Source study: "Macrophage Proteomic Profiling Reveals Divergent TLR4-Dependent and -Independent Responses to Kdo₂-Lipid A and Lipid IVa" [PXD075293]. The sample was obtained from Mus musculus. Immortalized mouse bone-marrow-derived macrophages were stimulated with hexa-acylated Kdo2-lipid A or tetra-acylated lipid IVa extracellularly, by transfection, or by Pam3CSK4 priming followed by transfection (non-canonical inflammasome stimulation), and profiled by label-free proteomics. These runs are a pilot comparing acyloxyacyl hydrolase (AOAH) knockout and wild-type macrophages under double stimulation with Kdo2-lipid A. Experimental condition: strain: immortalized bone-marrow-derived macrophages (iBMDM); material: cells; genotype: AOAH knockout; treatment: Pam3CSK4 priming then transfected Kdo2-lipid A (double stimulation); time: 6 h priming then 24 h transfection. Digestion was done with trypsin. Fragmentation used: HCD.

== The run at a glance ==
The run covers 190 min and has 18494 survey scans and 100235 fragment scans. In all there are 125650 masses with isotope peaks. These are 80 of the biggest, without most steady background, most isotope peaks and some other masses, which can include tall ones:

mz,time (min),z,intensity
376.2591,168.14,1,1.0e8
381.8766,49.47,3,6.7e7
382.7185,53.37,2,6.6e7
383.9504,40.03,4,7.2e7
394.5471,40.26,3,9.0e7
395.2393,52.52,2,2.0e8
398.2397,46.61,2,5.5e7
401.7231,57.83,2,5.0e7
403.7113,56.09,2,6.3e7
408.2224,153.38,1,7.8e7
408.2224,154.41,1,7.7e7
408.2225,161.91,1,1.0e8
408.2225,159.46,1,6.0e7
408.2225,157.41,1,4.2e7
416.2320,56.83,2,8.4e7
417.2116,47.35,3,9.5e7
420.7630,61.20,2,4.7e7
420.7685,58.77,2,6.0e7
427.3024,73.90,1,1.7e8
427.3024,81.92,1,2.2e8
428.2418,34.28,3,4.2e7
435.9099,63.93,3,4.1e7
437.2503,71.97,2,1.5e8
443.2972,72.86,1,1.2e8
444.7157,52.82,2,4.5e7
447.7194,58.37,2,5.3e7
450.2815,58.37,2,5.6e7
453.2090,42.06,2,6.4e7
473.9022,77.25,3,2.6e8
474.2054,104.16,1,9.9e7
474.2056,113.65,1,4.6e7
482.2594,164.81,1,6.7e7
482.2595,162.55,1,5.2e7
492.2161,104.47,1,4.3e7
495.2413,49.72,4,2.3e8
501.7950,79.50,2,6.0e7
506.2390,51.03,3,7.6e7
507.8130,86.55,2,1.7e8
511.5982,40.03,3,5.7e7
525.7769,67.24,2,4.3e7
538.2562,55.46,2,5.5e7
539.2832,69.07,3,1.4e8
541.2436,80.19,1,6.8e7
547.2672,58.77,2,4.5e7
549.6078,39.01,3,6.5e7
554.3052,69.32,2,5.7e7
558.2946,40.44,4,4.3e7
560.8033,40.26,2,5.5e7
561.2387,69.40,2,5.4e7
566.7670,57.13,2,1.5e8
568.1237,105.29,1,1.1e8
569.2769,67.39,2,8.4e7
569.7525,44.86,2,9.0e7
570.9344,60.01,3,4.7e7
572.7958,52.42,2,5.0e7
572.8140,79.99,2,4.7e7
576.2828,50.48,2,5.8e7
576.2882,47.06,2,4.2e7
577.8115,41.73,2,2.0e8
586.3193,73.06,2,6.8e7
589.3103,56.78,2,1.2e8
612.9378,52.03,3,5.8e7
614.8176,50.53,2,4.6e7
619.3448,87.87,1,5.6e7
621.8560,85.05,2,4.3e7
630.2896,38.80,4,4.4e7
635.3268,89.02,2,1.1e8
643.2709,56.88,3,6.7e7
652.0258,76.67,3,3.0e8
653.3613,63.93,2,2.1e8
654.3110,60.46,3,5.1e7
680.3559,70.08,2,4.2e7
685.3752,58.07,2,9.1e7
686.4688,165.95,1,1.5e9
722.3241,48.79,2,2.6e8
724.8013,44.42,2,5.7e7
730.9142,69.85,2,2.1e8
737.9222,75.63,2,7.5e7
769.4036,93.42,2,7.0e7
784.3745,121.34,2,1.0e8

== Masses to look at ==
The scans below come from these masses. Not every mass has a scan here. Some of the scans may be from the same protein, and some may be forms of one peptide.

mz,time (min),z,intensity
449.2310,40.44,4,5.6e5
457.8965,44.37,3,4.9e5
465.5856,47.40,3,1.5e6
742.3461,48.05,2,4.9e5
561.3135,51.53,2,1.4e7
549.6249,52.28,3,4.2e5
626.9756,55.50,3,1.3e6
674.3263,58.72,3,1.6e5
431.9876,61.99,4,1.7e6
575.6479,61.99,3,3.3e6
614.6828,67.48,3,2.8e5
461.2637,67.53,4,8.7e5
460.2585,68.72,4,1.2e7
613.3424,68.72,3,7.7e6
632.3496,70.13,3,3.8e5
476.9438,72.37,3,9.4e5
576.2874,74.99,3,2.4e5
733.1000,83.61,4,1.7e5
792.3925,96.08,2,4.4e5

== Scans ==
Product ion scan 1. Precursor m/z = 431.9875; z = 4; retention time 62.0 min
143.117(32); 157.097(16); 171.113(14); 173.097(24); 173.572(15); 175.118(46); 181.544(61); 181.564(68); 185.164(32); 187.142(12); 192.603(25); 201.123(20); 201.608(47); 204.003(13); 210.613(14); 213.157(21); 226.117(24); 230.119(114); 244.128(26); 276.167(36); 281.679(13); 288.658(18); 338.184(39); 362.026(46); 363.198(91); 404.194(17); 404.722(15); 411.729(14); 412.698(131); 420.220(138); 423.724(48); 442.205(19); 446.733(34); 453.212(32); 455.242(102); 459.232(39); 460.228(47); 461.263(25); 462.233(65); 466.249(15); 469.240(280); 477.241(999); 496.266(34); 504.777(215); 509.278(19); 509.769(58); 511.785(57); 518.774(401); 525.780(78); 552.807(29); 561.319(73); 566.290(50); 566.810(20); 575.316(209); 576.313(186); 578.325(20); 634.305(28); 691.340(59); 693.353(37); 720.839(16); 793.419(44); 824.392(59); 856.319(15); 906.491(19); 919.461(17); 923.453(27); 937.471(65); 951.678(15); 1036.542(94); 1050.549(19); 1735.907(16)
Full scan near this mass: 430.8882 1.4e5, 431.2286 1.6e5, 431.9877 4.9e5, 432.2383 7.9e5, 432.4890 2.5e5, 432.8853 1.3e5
Proposed sequence: DKSQIHDIVLVGGSTR 99%
Source protein: Heat shock cognate 71 kDa protein (Hspa8, P63017)
Ions assigned:
  477.241 y(5)
  518.774 b(9)^2+
  469.240 b(8)^2+
  575.316 b(10)^2+
  576.313 y(6)
  420.220 y(4)
  412.698 b(7)^2+
  230.119 y(5)-H2O^2+
  1036.542 b(9)
  363.198 y(3)
  937.471 b(8)
  824.392 b(7)
  509.769 b(9)-H2O^2+
  201.608 y(4)-H2O^2+
  175.118 y(1)
  459.232 y(5)-H2O
  276.167 y(2)
  185.164 internal IV-CO
  244.128 b(2)
  173.097 y(3)-H2O^2+
  226.117 b(2)-H2O
  213.157 internal IV
  288.658 y(6)^2+
  919.461 b(8)-H2O
  157.097 internal VG
  210.613 y(4)^2+

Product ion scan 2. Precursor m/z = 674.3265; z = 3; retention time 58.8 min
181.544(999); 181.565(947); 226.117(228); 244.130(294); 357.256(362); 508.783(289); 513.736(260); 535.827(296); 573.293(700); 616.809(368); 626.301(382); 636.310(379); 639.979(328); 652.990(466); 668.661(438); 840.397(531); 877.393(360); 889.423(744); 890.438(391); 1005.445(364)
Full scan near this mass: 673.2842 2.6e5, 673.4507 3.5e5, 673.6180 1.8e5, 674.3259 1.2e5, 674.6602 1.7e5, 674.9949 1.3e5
Proposed sequence: DKVSSK(+57.02)NSLESYAFNM(+15.99)K 35%
Source protein: Heat shock cognate 71 kDa protein (Hspa8, P63017), if the peptide is right
Ions assigned:
  889.423 y(15)^2+
  573.293 b(10)^2+
  668.661 precursor-NH3^3+
  626.301 y(5)
  616.809 b(11)^2+
  1005.445 y(8)
  244.130 b(2)
  226.117 b(2)-H2O

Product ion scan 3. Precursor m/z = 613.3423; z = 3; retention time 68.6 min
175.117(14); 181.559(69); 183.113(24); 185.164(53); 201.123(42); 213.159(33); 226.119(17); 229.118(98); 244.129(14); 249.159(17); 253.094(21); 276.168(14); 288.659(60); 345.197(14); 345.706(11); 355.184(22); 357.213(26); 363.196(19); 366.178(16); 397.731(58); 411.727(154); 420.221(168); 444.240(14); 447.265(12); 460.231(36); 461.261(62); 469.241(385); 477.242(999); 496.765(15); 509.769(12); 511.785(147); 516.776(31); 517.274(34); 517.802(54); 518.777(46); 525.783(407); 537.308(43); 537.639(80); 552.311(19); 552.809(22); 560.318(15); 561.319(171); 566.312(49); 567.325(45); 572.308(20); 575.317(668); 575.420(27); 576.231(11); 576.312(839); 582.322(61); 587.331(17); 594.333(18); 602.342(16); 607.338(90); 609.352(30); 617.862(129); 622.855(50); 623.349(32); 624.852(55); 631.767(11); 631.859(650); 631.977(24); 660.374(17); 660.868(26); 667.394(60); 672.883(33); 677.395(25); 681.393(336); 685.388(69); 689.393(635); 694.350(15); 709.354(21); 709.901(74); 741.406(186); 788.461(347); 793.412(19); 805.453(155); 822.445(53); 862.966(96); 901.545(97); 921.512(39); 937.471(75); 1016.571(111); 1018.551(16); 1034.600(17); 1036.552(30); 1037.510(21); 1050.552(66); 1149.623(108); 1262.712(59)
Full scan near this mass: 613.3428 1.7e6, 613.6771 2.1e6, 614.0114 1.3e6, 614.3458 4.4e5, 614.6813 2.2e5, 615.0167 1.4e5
Against scan 1, this peptide measures about 113.08 Da heavier. The peaks in common include that scan's y(1), y(2), y(3), y(4), y(5), y(6) and y(6)^2+. Moved by the same mass, divided by the ion's charge: scan 1's b(2) to 357.213 (b(3) here), b(7) to 937.471 (b(8) here), b(7)^2+ to 469.241 (b(8)^2+ here), b(8) to 1050.552 (b(9) here), b(8)^2+ to 525.783 (b(9)^2+ here).
Proposed sequence: LDKSQIHDIVLVGGSTR 99%
Source protein: Heat shock cognate 71 kDa protein (Hspa8, P63017)
Ions assigned:
  477.242 y(5)
  576.312 y(6)
  575.317 b(10)^2+
  631.859 b(11)^2+
  689.393 y(7)
  525.783 b(9)^2+
  469.241 b(8)^2+
  788.461 y(8)
  681.393 b(12)^2+
  741.406 y(14)^2+
  420.221 y(4)
  805.453 y(15)^2+
  411.727 b(7)^2+
  1016.571 y(10)
  1149.623 b(10)
  229.118 b(2)
  901.545 y(9)
  862.966 y(16)^2+
  607.338 precursor-H2O^3+
  537.639 y(15)^3+ isotope
  937.471 b(8)
  709.901 b(13)^2+
  685.388 b(6)
  1050.552 b(9)
  288.659 y(6)^2+
  1262.712 b(11)
  624.852 y(12)-H2O^2+
  822.445 b(7)
  185.164 internal IV-CO
  622.855 b(11)-H2O^2+
  566.312 b(10)-H2O^2+
  537.308 y(15)^3+
  201.123 a(2)
  460.231 b(8)-H2O^2+
  517.274 b(9)-NH3^2+
  672.883 b(12)-NH3^2+
  213.159 internal IV
  623.349 b(11)-NH3^2+
  516.776 b(9)-H2O^2+
  357.213 b(3)
  253.094 internal HD
  572.308 b(5)
  363.196 y(3)
  366.178 internal IHD
  244.129 internal DK
  276.168 y(2)
  345.197 y(7)^2+
  175.117 y(1)
  444.240 b(4)

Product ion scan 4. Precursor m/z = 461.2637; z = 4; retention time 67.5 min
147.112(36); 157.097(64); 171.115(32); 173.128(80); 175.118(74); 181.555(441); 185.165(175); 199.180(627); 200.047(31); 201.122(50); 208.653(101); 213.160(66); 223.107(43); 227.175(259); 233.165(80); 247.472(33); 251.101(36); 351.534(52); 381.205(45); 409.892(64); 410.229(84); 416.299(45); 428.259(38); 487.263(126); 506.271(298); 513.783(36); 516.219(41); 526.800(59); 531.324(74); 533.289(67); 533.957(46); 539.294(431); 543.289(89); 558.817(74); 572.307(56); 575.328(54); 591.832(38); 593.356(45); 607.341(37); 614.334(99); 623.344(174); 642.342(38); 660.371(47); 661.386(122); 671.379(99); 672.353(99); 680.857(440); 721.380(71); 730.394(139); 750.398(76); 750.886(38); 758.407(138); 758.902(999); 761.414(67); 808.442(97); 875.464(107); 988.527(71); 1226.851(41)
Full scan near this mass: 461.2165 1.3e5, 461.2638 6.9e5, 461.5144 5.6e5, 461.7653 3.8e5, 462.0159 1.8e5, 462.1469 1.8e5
Proposed sequence: LLVGVDEKLNTEDIKR 99%
Source protein: ATP-citrate synthase (Acly, Q91V92)
Ions assigned:
  758.902 y(13)^2+
  199.180 a(2)
  680.857 y(11)^2+
  539.294 y(14)^3+
  506.271 y(13)^3+
  227.175 b(2)
  185.165 internal LV-CO
  623.344 y(10)^2+
  730.394 y(12)^2+
  487.263 y(12)^3+
  875.464 y(7)
  208.653 y(3)^2+
  672.353 y(11)-NH3^2+
  614.334 y(10)-H2O^2+
  808.442 y(14)^2+
  750.398 y(13)-NH3^2+
  175.118 y(1)
  558.817 y(9)^2+
  531.324 y(4)
  721.380 y(12)-H2O^2+
  761.414 y(6)
  213.160 internal LV
  157.097 internal VG
  660.371 y(5)
  416.299 y(3)
  381.205 y(6)^2+
  591.832 b(11)^2+

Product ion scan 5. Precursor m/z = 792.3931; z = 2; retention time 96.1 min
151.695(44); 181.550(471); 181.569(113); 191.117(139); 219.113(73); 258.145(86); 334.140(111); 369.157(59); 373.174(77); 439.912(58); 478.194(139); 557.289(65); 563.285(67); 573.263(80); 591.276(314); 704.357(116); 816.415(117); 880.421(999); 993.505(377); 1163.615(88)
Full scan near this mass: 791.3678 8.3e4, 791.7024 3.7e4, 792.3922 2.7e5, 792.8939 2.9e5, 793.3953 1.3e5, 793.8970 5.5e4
Proposed sequence: AFDSGIIPM(+15.99)EFVNK 90%
Source protein: ATP-citrate synthase (Acly, Q91V92)
Ions assigned:
  880.421 y(7)
  993.505 y(8)
  591.276 b(6)
  478.194 b(5)
  191.117 a(2)
  704.357 b(7)
  334.140 b(3)
  1163.615 y(10)
  258.145 internal SGI
  573.263 b(6)-H2O
  373.174 internal DSGI
  219.113 b(2)
  563.285 a(6)

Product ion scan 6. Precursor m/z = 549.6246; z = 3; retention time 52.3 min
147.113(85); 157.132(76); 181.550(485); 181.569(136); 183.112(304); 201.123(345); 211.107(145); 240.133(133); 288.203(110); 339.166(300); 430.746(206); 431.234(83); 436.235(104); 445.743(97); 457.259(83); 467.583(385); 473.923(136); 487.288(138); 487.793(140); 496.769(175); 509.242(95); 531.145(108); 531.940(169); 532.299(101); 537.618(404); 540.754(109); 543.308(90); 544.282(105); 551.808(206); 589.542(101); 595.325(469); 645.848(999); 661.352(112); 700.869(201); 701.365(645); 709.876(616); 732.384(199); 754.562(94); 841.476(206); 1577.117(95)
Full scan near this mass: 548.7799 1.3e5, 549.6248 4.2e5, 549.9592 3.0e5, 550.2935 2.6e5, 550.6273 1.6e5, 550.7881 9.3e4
Proposed sequence: EVQTSELKAEVASQK 99%
Source protein: Band 4.1-like protein 2 (Epb41l2, O70318)
Ions assigned:
  645.848 y(12)^2+
  701.365 y(13)-NH3^2+
  709.876 y(13)^2+
  595.325 y(11)^2+
  201.123 a(2)
  339.166 b(3)-H2O
  430.746 y(8)^2+
  551.808 y(10)^2+
  700.869 y(13)-H2O^2+
  732.384 y(7)
  211.107 b(2)-H2O
  487.793 y(9)^2+ isotope
  487.288 y(9)^2+
  661.352 y(6)
  147.113 y(1)

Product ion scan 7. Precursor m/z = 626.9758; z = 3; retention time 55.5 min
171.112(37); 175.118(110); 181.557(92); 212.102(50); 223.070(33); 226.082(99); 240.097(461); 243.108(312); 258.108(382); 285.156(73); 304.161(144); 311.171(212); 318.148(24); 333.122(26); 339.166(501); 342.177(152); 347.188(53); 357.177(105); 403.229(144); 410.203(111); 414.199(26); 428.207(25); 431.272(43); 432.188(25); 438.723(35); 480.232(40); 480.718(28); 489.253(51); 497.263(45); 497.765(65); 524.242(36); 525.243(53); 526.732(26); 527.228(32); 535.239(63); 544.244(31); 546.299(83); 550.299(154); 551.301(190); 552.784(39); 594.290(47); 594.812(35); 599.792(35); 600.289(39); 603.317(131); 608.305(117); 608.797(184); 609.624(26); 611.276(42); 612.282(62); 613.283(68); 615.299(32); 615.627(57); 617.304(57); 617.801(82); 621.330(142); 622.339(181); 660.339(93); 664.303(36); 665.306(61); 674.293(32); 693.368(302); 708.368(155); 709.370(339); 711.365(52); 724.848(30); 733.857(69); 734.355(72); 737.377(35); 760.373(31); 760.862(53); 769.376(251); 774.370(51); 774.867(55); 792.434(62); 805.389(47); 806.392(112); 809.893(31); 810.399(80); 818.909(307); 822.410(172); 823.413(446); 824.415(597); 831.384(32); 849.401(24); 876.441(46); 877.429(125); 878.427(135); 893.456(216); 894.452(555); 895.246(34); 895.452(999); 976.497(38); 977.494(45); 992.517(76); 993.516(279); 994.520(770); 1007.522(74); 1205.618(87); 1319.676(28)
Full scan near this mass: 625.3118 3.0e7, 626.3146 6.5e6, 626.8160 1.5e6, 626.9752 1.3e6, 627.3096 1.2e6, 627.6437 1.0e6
Proposed sequence: NQVAM(+15.99)NPTNTVFDAK(+57.02)R 70%
Source protein: Heat shock cognate 71 kDa protein (Hspa8, P63017), if the peptide is right
Ions assigned:
  243.108 b(2)
  818.909 y(14)^2+
  693.368 y(5)
  769.376 y(13)^2+
  342.177 b(3)
  603.317 y(10)^2+
  175.118 y(1)
  226.082 b(2)-NH3
  660.339 y(11)^2+
  1205.618 y(10)
  546.299 y(4)
  810.399 y(14)-NH3^2+
  1007.522 y(8)
  734.355 y(12)^2+ isotope
  733.857 y(12)^2+
  792.434 y(6)
  760.862 y(13)-NH3^2+
  347.188 y(5)^2+
  431.272 y(3)
  737.377 y(13)-CH4SO^2+
  674.293 b(6)
  760.373 y(13)-H2O^2+
  724.848 y(12)-H2O^2+
  1319.676 y(11)
  414.199 internal PTNT
  333.122 internal AM(+15.99)N
  432.188 internal VAM(+15.99)N
  318.148 internal VAM(+15.99)

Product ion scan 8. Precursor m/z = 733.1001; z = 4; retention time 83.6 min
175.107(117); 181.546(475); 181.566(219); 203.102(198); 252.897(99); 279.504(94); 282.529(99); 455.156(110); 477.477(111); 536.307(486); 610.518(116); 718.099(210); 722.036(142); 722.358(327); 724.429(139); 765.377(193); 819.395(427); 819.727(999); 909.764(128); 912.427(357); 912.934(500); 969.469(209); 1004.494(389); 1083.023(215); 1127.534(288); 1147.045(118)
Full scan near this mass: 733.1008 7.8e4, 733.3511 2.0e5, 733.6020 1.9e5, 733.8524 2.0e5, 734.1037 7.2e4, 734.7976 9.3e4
Proposed sequence: TTDGVYEGVAIGGDRYP(+15.99)GSTFMDHVLR 20%; else TTDGVYEGVAIGGDRYPGSTFM(+15.99)DHVLR 15%
Too few site-determining ions to place the modification firmly.
Source protein: ATP-citrate synthase (Acly, Q91V92), if the peptide is right
Ions assigned (best match):
  819.727 y(22)^3+ isotope
  912.934 b(18)^2+
  819.395 y(22)^3+
  1004.494 y(18)^2+
  912.427 y(16)^2+
  203.102 b(2)
  722.036 y(20)^3+
  909.764 y(25)^3+
  1147.045 y(21)^2+
  175.107 a(2)

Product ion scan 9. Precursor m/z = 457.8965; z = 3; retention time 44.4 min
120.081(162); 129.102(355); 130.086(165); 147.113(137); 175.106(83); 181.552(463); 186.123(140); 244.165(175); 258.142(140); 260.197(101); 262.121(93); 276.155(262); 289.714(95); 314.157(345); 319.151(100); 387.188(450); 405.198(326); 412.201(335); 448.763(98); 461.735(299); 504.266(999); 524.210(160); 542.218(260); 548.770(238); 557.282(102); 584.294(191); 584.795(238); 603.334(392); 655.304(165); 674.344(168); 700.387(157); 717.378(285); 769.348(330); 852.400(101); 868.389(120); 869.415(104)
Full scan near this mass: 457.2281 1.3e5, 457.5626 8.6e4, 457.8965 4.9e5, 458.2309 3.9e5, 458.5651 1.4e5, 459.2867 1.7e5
Proposed sequence: SSHETLNVVEEK 99%
Source protein: Band 4.1-like protein 2 (Epb41l2, O70318)
Ions assigned:
  504.266 y(4)
  387.188 y(3)-H2O
  603.334 y(5)
  129.102 y(1)-H2O
  769.348 b(7)
  405.198 y(3)
  717.378 y(6)
  276.155 y(2)
  542.218 b(5)
  548.770 b(10)^2+
  655.304 b(6)
  130.086 y(1)-NH3
  524.210 b(5)-H2O
  258.142 y(2)-H2O
  147.113 y(1)
  319.151 b(6)-H2O^2+

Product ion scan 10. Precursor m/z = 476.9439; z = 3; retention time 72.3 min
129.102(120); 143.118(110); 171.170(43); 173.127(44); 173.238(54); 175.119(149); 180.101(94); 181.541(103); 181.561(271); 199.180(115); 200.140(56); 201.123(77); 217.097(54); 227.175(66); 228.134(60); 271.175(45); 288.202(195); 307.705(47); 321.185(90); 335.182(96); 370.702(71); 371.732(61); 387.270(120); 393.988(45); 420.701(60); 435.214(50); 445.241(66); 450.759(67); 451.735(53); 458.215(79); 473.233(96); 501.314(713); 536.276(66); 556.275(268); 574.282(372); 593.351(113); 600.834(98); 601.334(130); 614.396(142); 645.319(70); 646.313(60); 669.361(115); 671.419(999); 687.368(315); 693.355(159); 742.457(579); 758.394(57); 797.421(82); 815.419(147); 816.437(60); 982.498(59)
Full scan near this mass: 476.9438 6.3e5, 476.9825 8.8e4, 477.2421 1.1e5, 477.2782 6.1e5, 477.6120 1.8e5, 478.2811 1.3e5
Proposed sequence: TKDAGTIAGLNVLR 98%
Source protein: Heat shock cognate 71 kDa protein (Hspa8, P63017)
Ions assigned:
  671.419 y(6)
  501.314 y(4)
  742.457 y(7)
  574.282 b(6)
  687.368 b(7)
  556.275 b(6)-H2O
  288.202 y(2)
  175.119 y(1)
  815.419 b(9)
  614.396 y(5)
  387.270 y(3)
  669.361 b(7)-H2O
  335.182 b(7)-H2O^2+
  473.233 b(5)
  797.421 b(9)-H2O
  370.702 b(8)-H2O^2+
  445.241 a(5)
  371.732 y(7)^2+
  228.134 internal LN
  758.394 b(8)
  200.140 internal LN-CO
  307.705 y(5)^2+
  271.175 y(2)-NH3

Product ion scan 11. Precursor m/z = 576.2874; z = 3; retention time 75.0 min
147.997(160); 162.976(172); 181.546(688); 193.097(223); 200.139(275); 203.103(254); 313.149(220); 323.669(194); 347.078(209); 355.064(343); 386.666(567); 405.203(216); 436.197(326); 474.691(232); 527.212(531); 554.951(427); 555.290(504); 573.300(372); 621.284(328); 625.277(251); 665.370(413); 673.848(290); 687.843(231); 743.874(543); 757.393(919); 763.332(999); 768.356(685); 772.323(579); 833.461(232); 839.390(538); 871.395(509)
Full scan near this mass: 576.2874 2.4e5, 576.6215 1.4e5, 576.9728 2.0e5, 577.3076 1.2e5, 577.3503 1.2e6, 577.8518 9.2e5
Proposed sequence: (+57.02)-HWPFM(+15.99)VVNDAGRPK 35%
Source protein: Heat shock cognate 71 kDa protein (Hspa8, P63017), if the peptide is right
Ions assigned:
  757.393 y(7)
  772.323 b(5)
  386.666 b(5)^2+
  871.395 b(6)
  555.290 precursor-CH4SO^3+ isotope
  554.951 precursor-CH4SO^3+
  436.197 b(6)^2+
  673.848 y(12)^2+
  625.277 b(4)
  313.149 b(4)^2+

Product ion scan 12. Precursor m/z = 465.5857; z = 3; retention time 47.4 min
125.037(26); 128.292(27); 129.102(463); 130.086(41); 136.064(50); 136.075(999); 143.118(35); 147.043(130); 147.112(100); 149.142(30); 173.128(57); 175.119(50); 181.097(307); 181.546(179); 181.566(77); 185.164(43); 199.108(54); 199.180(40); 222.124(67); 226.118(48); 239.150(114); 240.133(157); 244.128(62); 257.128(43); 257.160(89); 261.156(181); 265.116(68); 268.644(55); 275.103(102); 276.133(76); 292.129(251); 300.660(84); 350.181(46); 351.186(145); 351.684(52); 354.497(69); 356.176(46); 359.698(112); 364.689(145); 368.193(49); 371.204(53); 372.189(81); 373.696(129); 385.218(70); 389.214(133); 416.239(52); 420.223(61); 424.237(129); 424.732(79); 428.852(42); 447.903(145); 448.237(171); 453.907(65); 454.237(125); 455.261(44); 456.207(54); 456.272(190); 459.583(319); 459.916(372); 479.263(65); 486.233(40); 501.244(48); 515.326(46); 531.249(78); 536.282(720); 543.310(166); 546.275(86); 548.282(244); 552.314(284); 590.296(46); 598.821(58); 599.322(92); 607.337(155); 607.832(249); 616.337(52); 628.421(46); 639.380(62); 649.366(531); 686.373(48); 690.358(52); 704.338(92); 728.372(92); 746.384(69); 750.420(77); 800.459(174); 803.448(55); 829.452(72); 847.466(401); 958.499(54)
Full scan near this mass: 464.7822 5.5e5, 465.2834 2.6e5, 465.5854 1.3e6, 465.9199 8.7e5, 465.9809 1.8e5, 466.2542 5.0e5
Proposed sequence: YQKQPTIFQNK 99%
Source protein: Small ribosomal subunit protein uS17 (Rps11, P62281)
Ions assigned:
  136.075 imm Y
  536.282 y(4)
  649.366 y(5)
  129.102 y(1)-H2O
  847.466 y(7)
  459.916 precursor-H2O^3+ isotope
  459.583 precursor-H2O^3+
  181.097 internal PT-H2O
  552.314 y(9)^2+
  292.129 b(2)
  607.832 y(10)-NH3^2+
  548.282 b(4)
  261.156 y(2)
  543.310 y(9)-H2O^2+
  607.337 y(10)-H2O^2+
  364.689 b(6)-H2O^2+
  389.214 y(3)
  373.696 b(6)^2+
  424.237 y(7)^2+
  275.103 b(2)-NH3
  147.112 y(1)
  728.372 b(6)-H2O
  257.160 internal QK
  372.189 y(3)-NH3
  750.420 y(6)
  276.133 internal FQ
  829.452 y(7)-H2O
  385.218 internal QKQ
  746.384 b(6)
  479.263 y(8)-H2O^2+
  244.128 y(2)-NH3
  420.223 b(3)
  268.644 y(4)^2+
  958.499 y(8)-NH3
  199.108 internal PT
  371.204 y(3)-H2O
  616.337 y(10)^2+
  226.118 internal QP
  455.261 internal KQPT
  130.086 y(1)-NH3

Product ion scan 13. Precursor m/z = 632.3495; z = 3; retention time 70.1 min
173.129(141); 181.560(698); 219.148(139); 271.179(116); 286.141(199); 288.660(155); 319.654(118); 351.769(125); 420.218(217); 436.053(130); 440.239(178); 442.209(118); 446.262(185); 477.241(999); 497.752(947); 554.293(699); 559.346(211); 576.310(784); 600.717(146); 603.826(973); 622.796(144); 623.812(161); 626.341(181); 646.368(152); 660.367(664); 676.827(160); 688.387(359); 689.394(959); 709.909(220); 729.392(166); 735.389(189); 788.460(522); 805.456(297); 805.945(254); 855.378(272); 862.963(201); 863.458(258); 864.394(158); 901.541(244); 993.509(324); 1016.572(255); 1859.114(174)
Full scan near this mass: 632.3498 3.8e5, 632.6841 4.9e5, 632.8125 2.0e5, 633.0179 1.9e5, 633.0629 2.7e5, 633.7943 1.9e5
Against scan 3, the neutral mass is about 57.02 Da heavier. Recurring here: that scan's y(6), y(6)^2+, y(7), y(8), y(9), y(10), y(15)^2+ and y(16)^2+. Moved by the same mass, divided by the ion's charge: that scan's b(2) to 286.141, b(7)^2+ to 440.239, b(8)^2+ to 497.752, b(9)^2+ to 554.293, b(10)^2+ to 603.826.
Proposed sequence: (+57.02)-LDKSQIHDIVLVGGSTR 80%; else LD(+57.02)KSQIHDIVLVGGSTR 5%
Too few site-determining ions to place the modification firmly.
Source protein: Heat shock cognate 71 kDa protein (Hspa8, P63017)
Ions assigned (best match):
  477.241 y(5)
  603.826 b(10)^2+
  689.394 y(7)
  497.752 b(8)^2+
  576.310 y(6)
  554.293 b(9)^2+
  660.367 b(11)^2+
  788.460 y(8)
  805.456 y(15)^2+
  863.458 y(16)^2+ isotope
  1016.572 y(10)
  901.541 y(9)
  709.909 b(12)^2+
  420.218 y(4)
  862.963 y(16)^2+
  286.141 b(2)
  626.341 precursor-H2O^3+
  440.239 b(7)^2+
  288.660 y(6)^2+

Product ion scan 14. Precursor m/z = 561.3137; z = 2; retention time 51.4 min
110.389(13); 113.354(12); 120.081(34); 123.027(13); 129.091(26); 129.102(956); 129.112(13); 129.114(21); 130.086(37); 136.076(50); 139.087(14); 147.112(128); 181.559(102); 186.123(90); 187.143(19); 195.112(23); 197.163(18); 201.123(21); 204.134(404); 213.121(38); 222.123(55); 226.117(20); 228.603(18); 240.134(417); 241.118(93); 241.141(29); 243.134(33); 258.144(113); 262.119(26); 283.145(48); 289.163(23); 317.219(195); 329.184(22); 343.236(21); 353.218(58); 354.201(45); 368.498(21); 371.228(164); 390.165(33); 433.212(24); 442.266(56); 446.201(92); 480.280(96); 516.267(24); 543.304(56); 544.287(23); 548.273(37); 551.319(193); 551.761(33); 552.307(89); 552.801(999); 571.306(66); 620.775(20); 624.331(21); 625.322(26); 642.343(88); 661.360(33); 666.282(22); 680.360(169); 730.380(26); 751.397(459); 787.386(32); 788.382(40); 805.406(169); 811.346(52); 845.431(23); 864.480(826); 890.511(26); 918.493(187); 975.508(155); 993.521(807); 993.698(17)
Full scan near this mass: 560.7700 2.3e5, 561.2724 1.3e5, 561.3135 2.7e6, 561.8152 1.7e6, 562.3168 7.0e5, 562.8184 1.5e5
Proposed sequence: KEIAEAYLGK 99%
Source protein: Heat shock cognate 71 kDa protein (Hspa8, P63017)
Ions assigned:
  552.801 precursor-NH3^2+
  129.102 y(1)-H2O
  864.480 y(8)
  993.521 y(9)
  751.397 y(7)
  240.134 b(2)-H2O
  204.134 y(2)
  317.219 y(3)
  551.319 y(5)
  918.493 b(8)
  805.406 b(7)
  680.360 y(6)
  371.228 b(3)
  975.508 b(9)
  147.112 y(1)
  258.144 b(2)
  480.280 y(4)
  241.118 b(2)-NH3
  186.123 y(2)-H2O
  552.307 precursor-H2O^2+
  642.343 b(6)
  571.306 b(5)
  353.218 b(3)-H2O
  442.266 b(4)
  136.076 imm Y
  354.201 b(3)-NH3
  788.382 b(7)-NH3
  130.086 y(1)-NH3
  243.134 internal EI
  625.322 b(6)-NH3
  343.236 a(3)
  624.331 b(6)-H2O

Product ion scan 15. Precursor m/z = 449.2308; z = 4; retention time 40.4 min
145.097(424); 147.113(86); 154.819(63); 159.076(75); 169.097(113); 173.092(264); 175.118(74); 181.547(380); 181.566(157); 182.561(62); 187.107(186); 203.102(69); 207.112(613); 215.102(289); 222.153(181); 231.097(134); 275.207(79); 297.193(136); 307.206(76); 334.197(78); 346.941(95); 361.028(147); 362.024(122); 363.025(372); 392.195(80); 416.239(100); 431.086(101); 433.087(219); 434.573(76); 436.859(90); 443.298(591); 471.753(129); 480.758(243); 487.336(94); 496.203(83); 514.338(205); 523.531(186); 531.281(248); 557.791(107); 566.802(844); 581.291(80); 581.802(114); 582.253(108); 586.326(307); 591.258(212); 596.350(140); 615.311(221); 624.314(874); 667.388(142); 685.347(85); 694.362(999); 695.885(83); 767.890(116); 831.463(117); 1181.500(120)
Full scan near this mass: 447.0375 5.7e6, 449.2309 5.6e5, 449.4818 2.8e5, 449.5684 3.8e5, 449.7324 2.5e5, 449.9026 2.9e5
Proposed sequence: TASFSESRADEVAPAKK 99%
Source protein: ATP-citrate synthase (Acly, Q91V92)
Ions assigned:
  694.362 y(13)^2+
  443.298 y(4)
  145.097 a(2)
  586.326 y(11)^2+
  173.092 b(2)
  591.258 b(11)^2+
  514.338 y(5)
  222.153 y(4)^2+
  297.193 internal PAK
  1181.500 b(11)
  767.890 y(14)^2+
  582.253 b(11)-H2O^2+
  147.113 y(1)
  275.207 y(2)
  307.206 y(6)^2+

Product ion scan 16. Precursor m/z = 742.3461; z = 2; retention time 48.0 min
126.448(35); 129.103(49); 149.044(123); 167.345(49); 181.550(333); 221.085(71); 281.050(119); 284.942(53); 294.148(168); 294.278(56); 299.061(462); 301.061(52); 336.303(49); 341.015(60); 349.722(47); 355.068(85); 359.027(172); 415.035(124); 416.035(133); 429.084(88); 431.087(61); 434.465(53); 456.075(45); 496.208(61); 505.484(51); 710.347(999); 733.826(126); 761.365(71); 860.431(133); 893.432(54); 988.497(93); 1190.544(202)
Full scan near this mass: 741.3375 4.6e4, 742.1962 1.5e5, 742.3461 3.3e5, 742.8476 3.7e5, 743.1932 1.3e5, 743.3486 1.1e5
Proposed sequence: (+57.02)-RFDDAVVQSDM(+15.99)K 20%; else RFDD(+57.02)AVVQSDM(+15.99)K 10%; else RFD(+57.02)DAVVQSDM(+15.99)K 10%
Too few site-determining ions to place the modification firmly.
Source protein: Heat shock cognate 71 kDa protein (Hspa8, P63017), if the peptide is right
Ions assigned (best match):
  710.347 precursor-CH4SO^2+
  1190.544 b(10)
  294.148 y(2)
  860.431 b(7)
  733.826 precursor-NH3^2+
  988.497 b(8)
  761.365 b(6)
  496.208 y(4)
  893.432 y(8)
  129.103 y(1)-H2O

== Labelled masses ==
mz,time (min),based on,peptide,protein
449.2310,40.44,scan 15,TASFSESRADEVAPAKK,Acly
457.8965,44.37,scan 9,SSHETLNVVEEK,Epb41l2
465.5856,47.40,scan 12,YQKQPTIFQNK,Rps11
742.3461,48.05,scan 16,(+57.02)-RFDDAVVQSDM(+15.99)K (only a guess),"Hspa8, if the peptide is right"
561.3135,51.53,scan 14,KEIAEAYLGK,Hspa8
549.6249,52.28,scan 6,EVQTSELKAEVASQK,Epb41l2
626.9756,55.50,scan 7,NQVAM(+15.99)NPTNTVFDAK(+57.02)R (uncertain),"Hspa8, if the peptide is right"
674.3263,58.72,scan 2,DKVSSK(+57.02)NSLESYAFNM(+15.99)K (only a guess),"Hspa8, if the peptide is right"
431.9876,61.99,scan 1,DKSQIHDIVLVGGSTR,Hspa8
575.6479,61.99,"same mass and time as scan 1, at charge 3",DKSQIHDIVLVGGSTR,Hspa8
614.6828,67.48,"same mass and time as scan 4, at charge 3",LLVGVDEKLNTEDIKR,Acly
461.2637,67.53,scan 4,LLVGVDEKLNTEDIKR,Acly
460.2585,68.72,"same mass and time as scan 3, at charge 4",LDKSQIHDIVLVGGSTR,Hspa8
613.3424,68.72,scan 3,LDKSQIHDIVLVGGSTR,Hspa8
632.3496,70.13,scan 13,(+57.02)-LDKSQIHDIVLVGGSTR (site uncertain),Hspa8
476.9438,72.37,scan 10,TKDAGTIAGLNVLR,Hspa8
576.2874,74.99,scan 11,(+57.02)-HWPFM(+15.99)VVNDAGRPK (only a guess),"Hspa8, if the peptide is right"
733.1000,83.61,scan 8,TTDGVYEGVAIGGDRYP(+15.99)GSTFMDHVLR (only a guess),"Acly, if the peptide is right"
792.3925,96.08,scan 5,AFDSGIIPM(+15.99)EFVNK,Acly

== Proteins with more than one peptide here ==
- Scans 1, 3, 10, 13 and 14: 4 peptides of Heat shock cognate 71 kDa protein (Hspa8, P63017). These scans cover residues 128-137, 158-171 and 326-342 of its 646 residues. Scans 2, 7, 11 and 16 may belong here too.
- Scans 4, 5 and 15: 3 peptides of ATP-citrate synthase (Acly, Q91V92). These scans cover residues 152-167, 453-469 and 939-952 of its 1091 residues. Scan 8 may belong here too.
- Scans 6 and 9: 2 peptides of Band 4.1-like protein 2 (Epb41l2, O70318). These scans cover residues 189-203 and 665-676 of its 988 residues.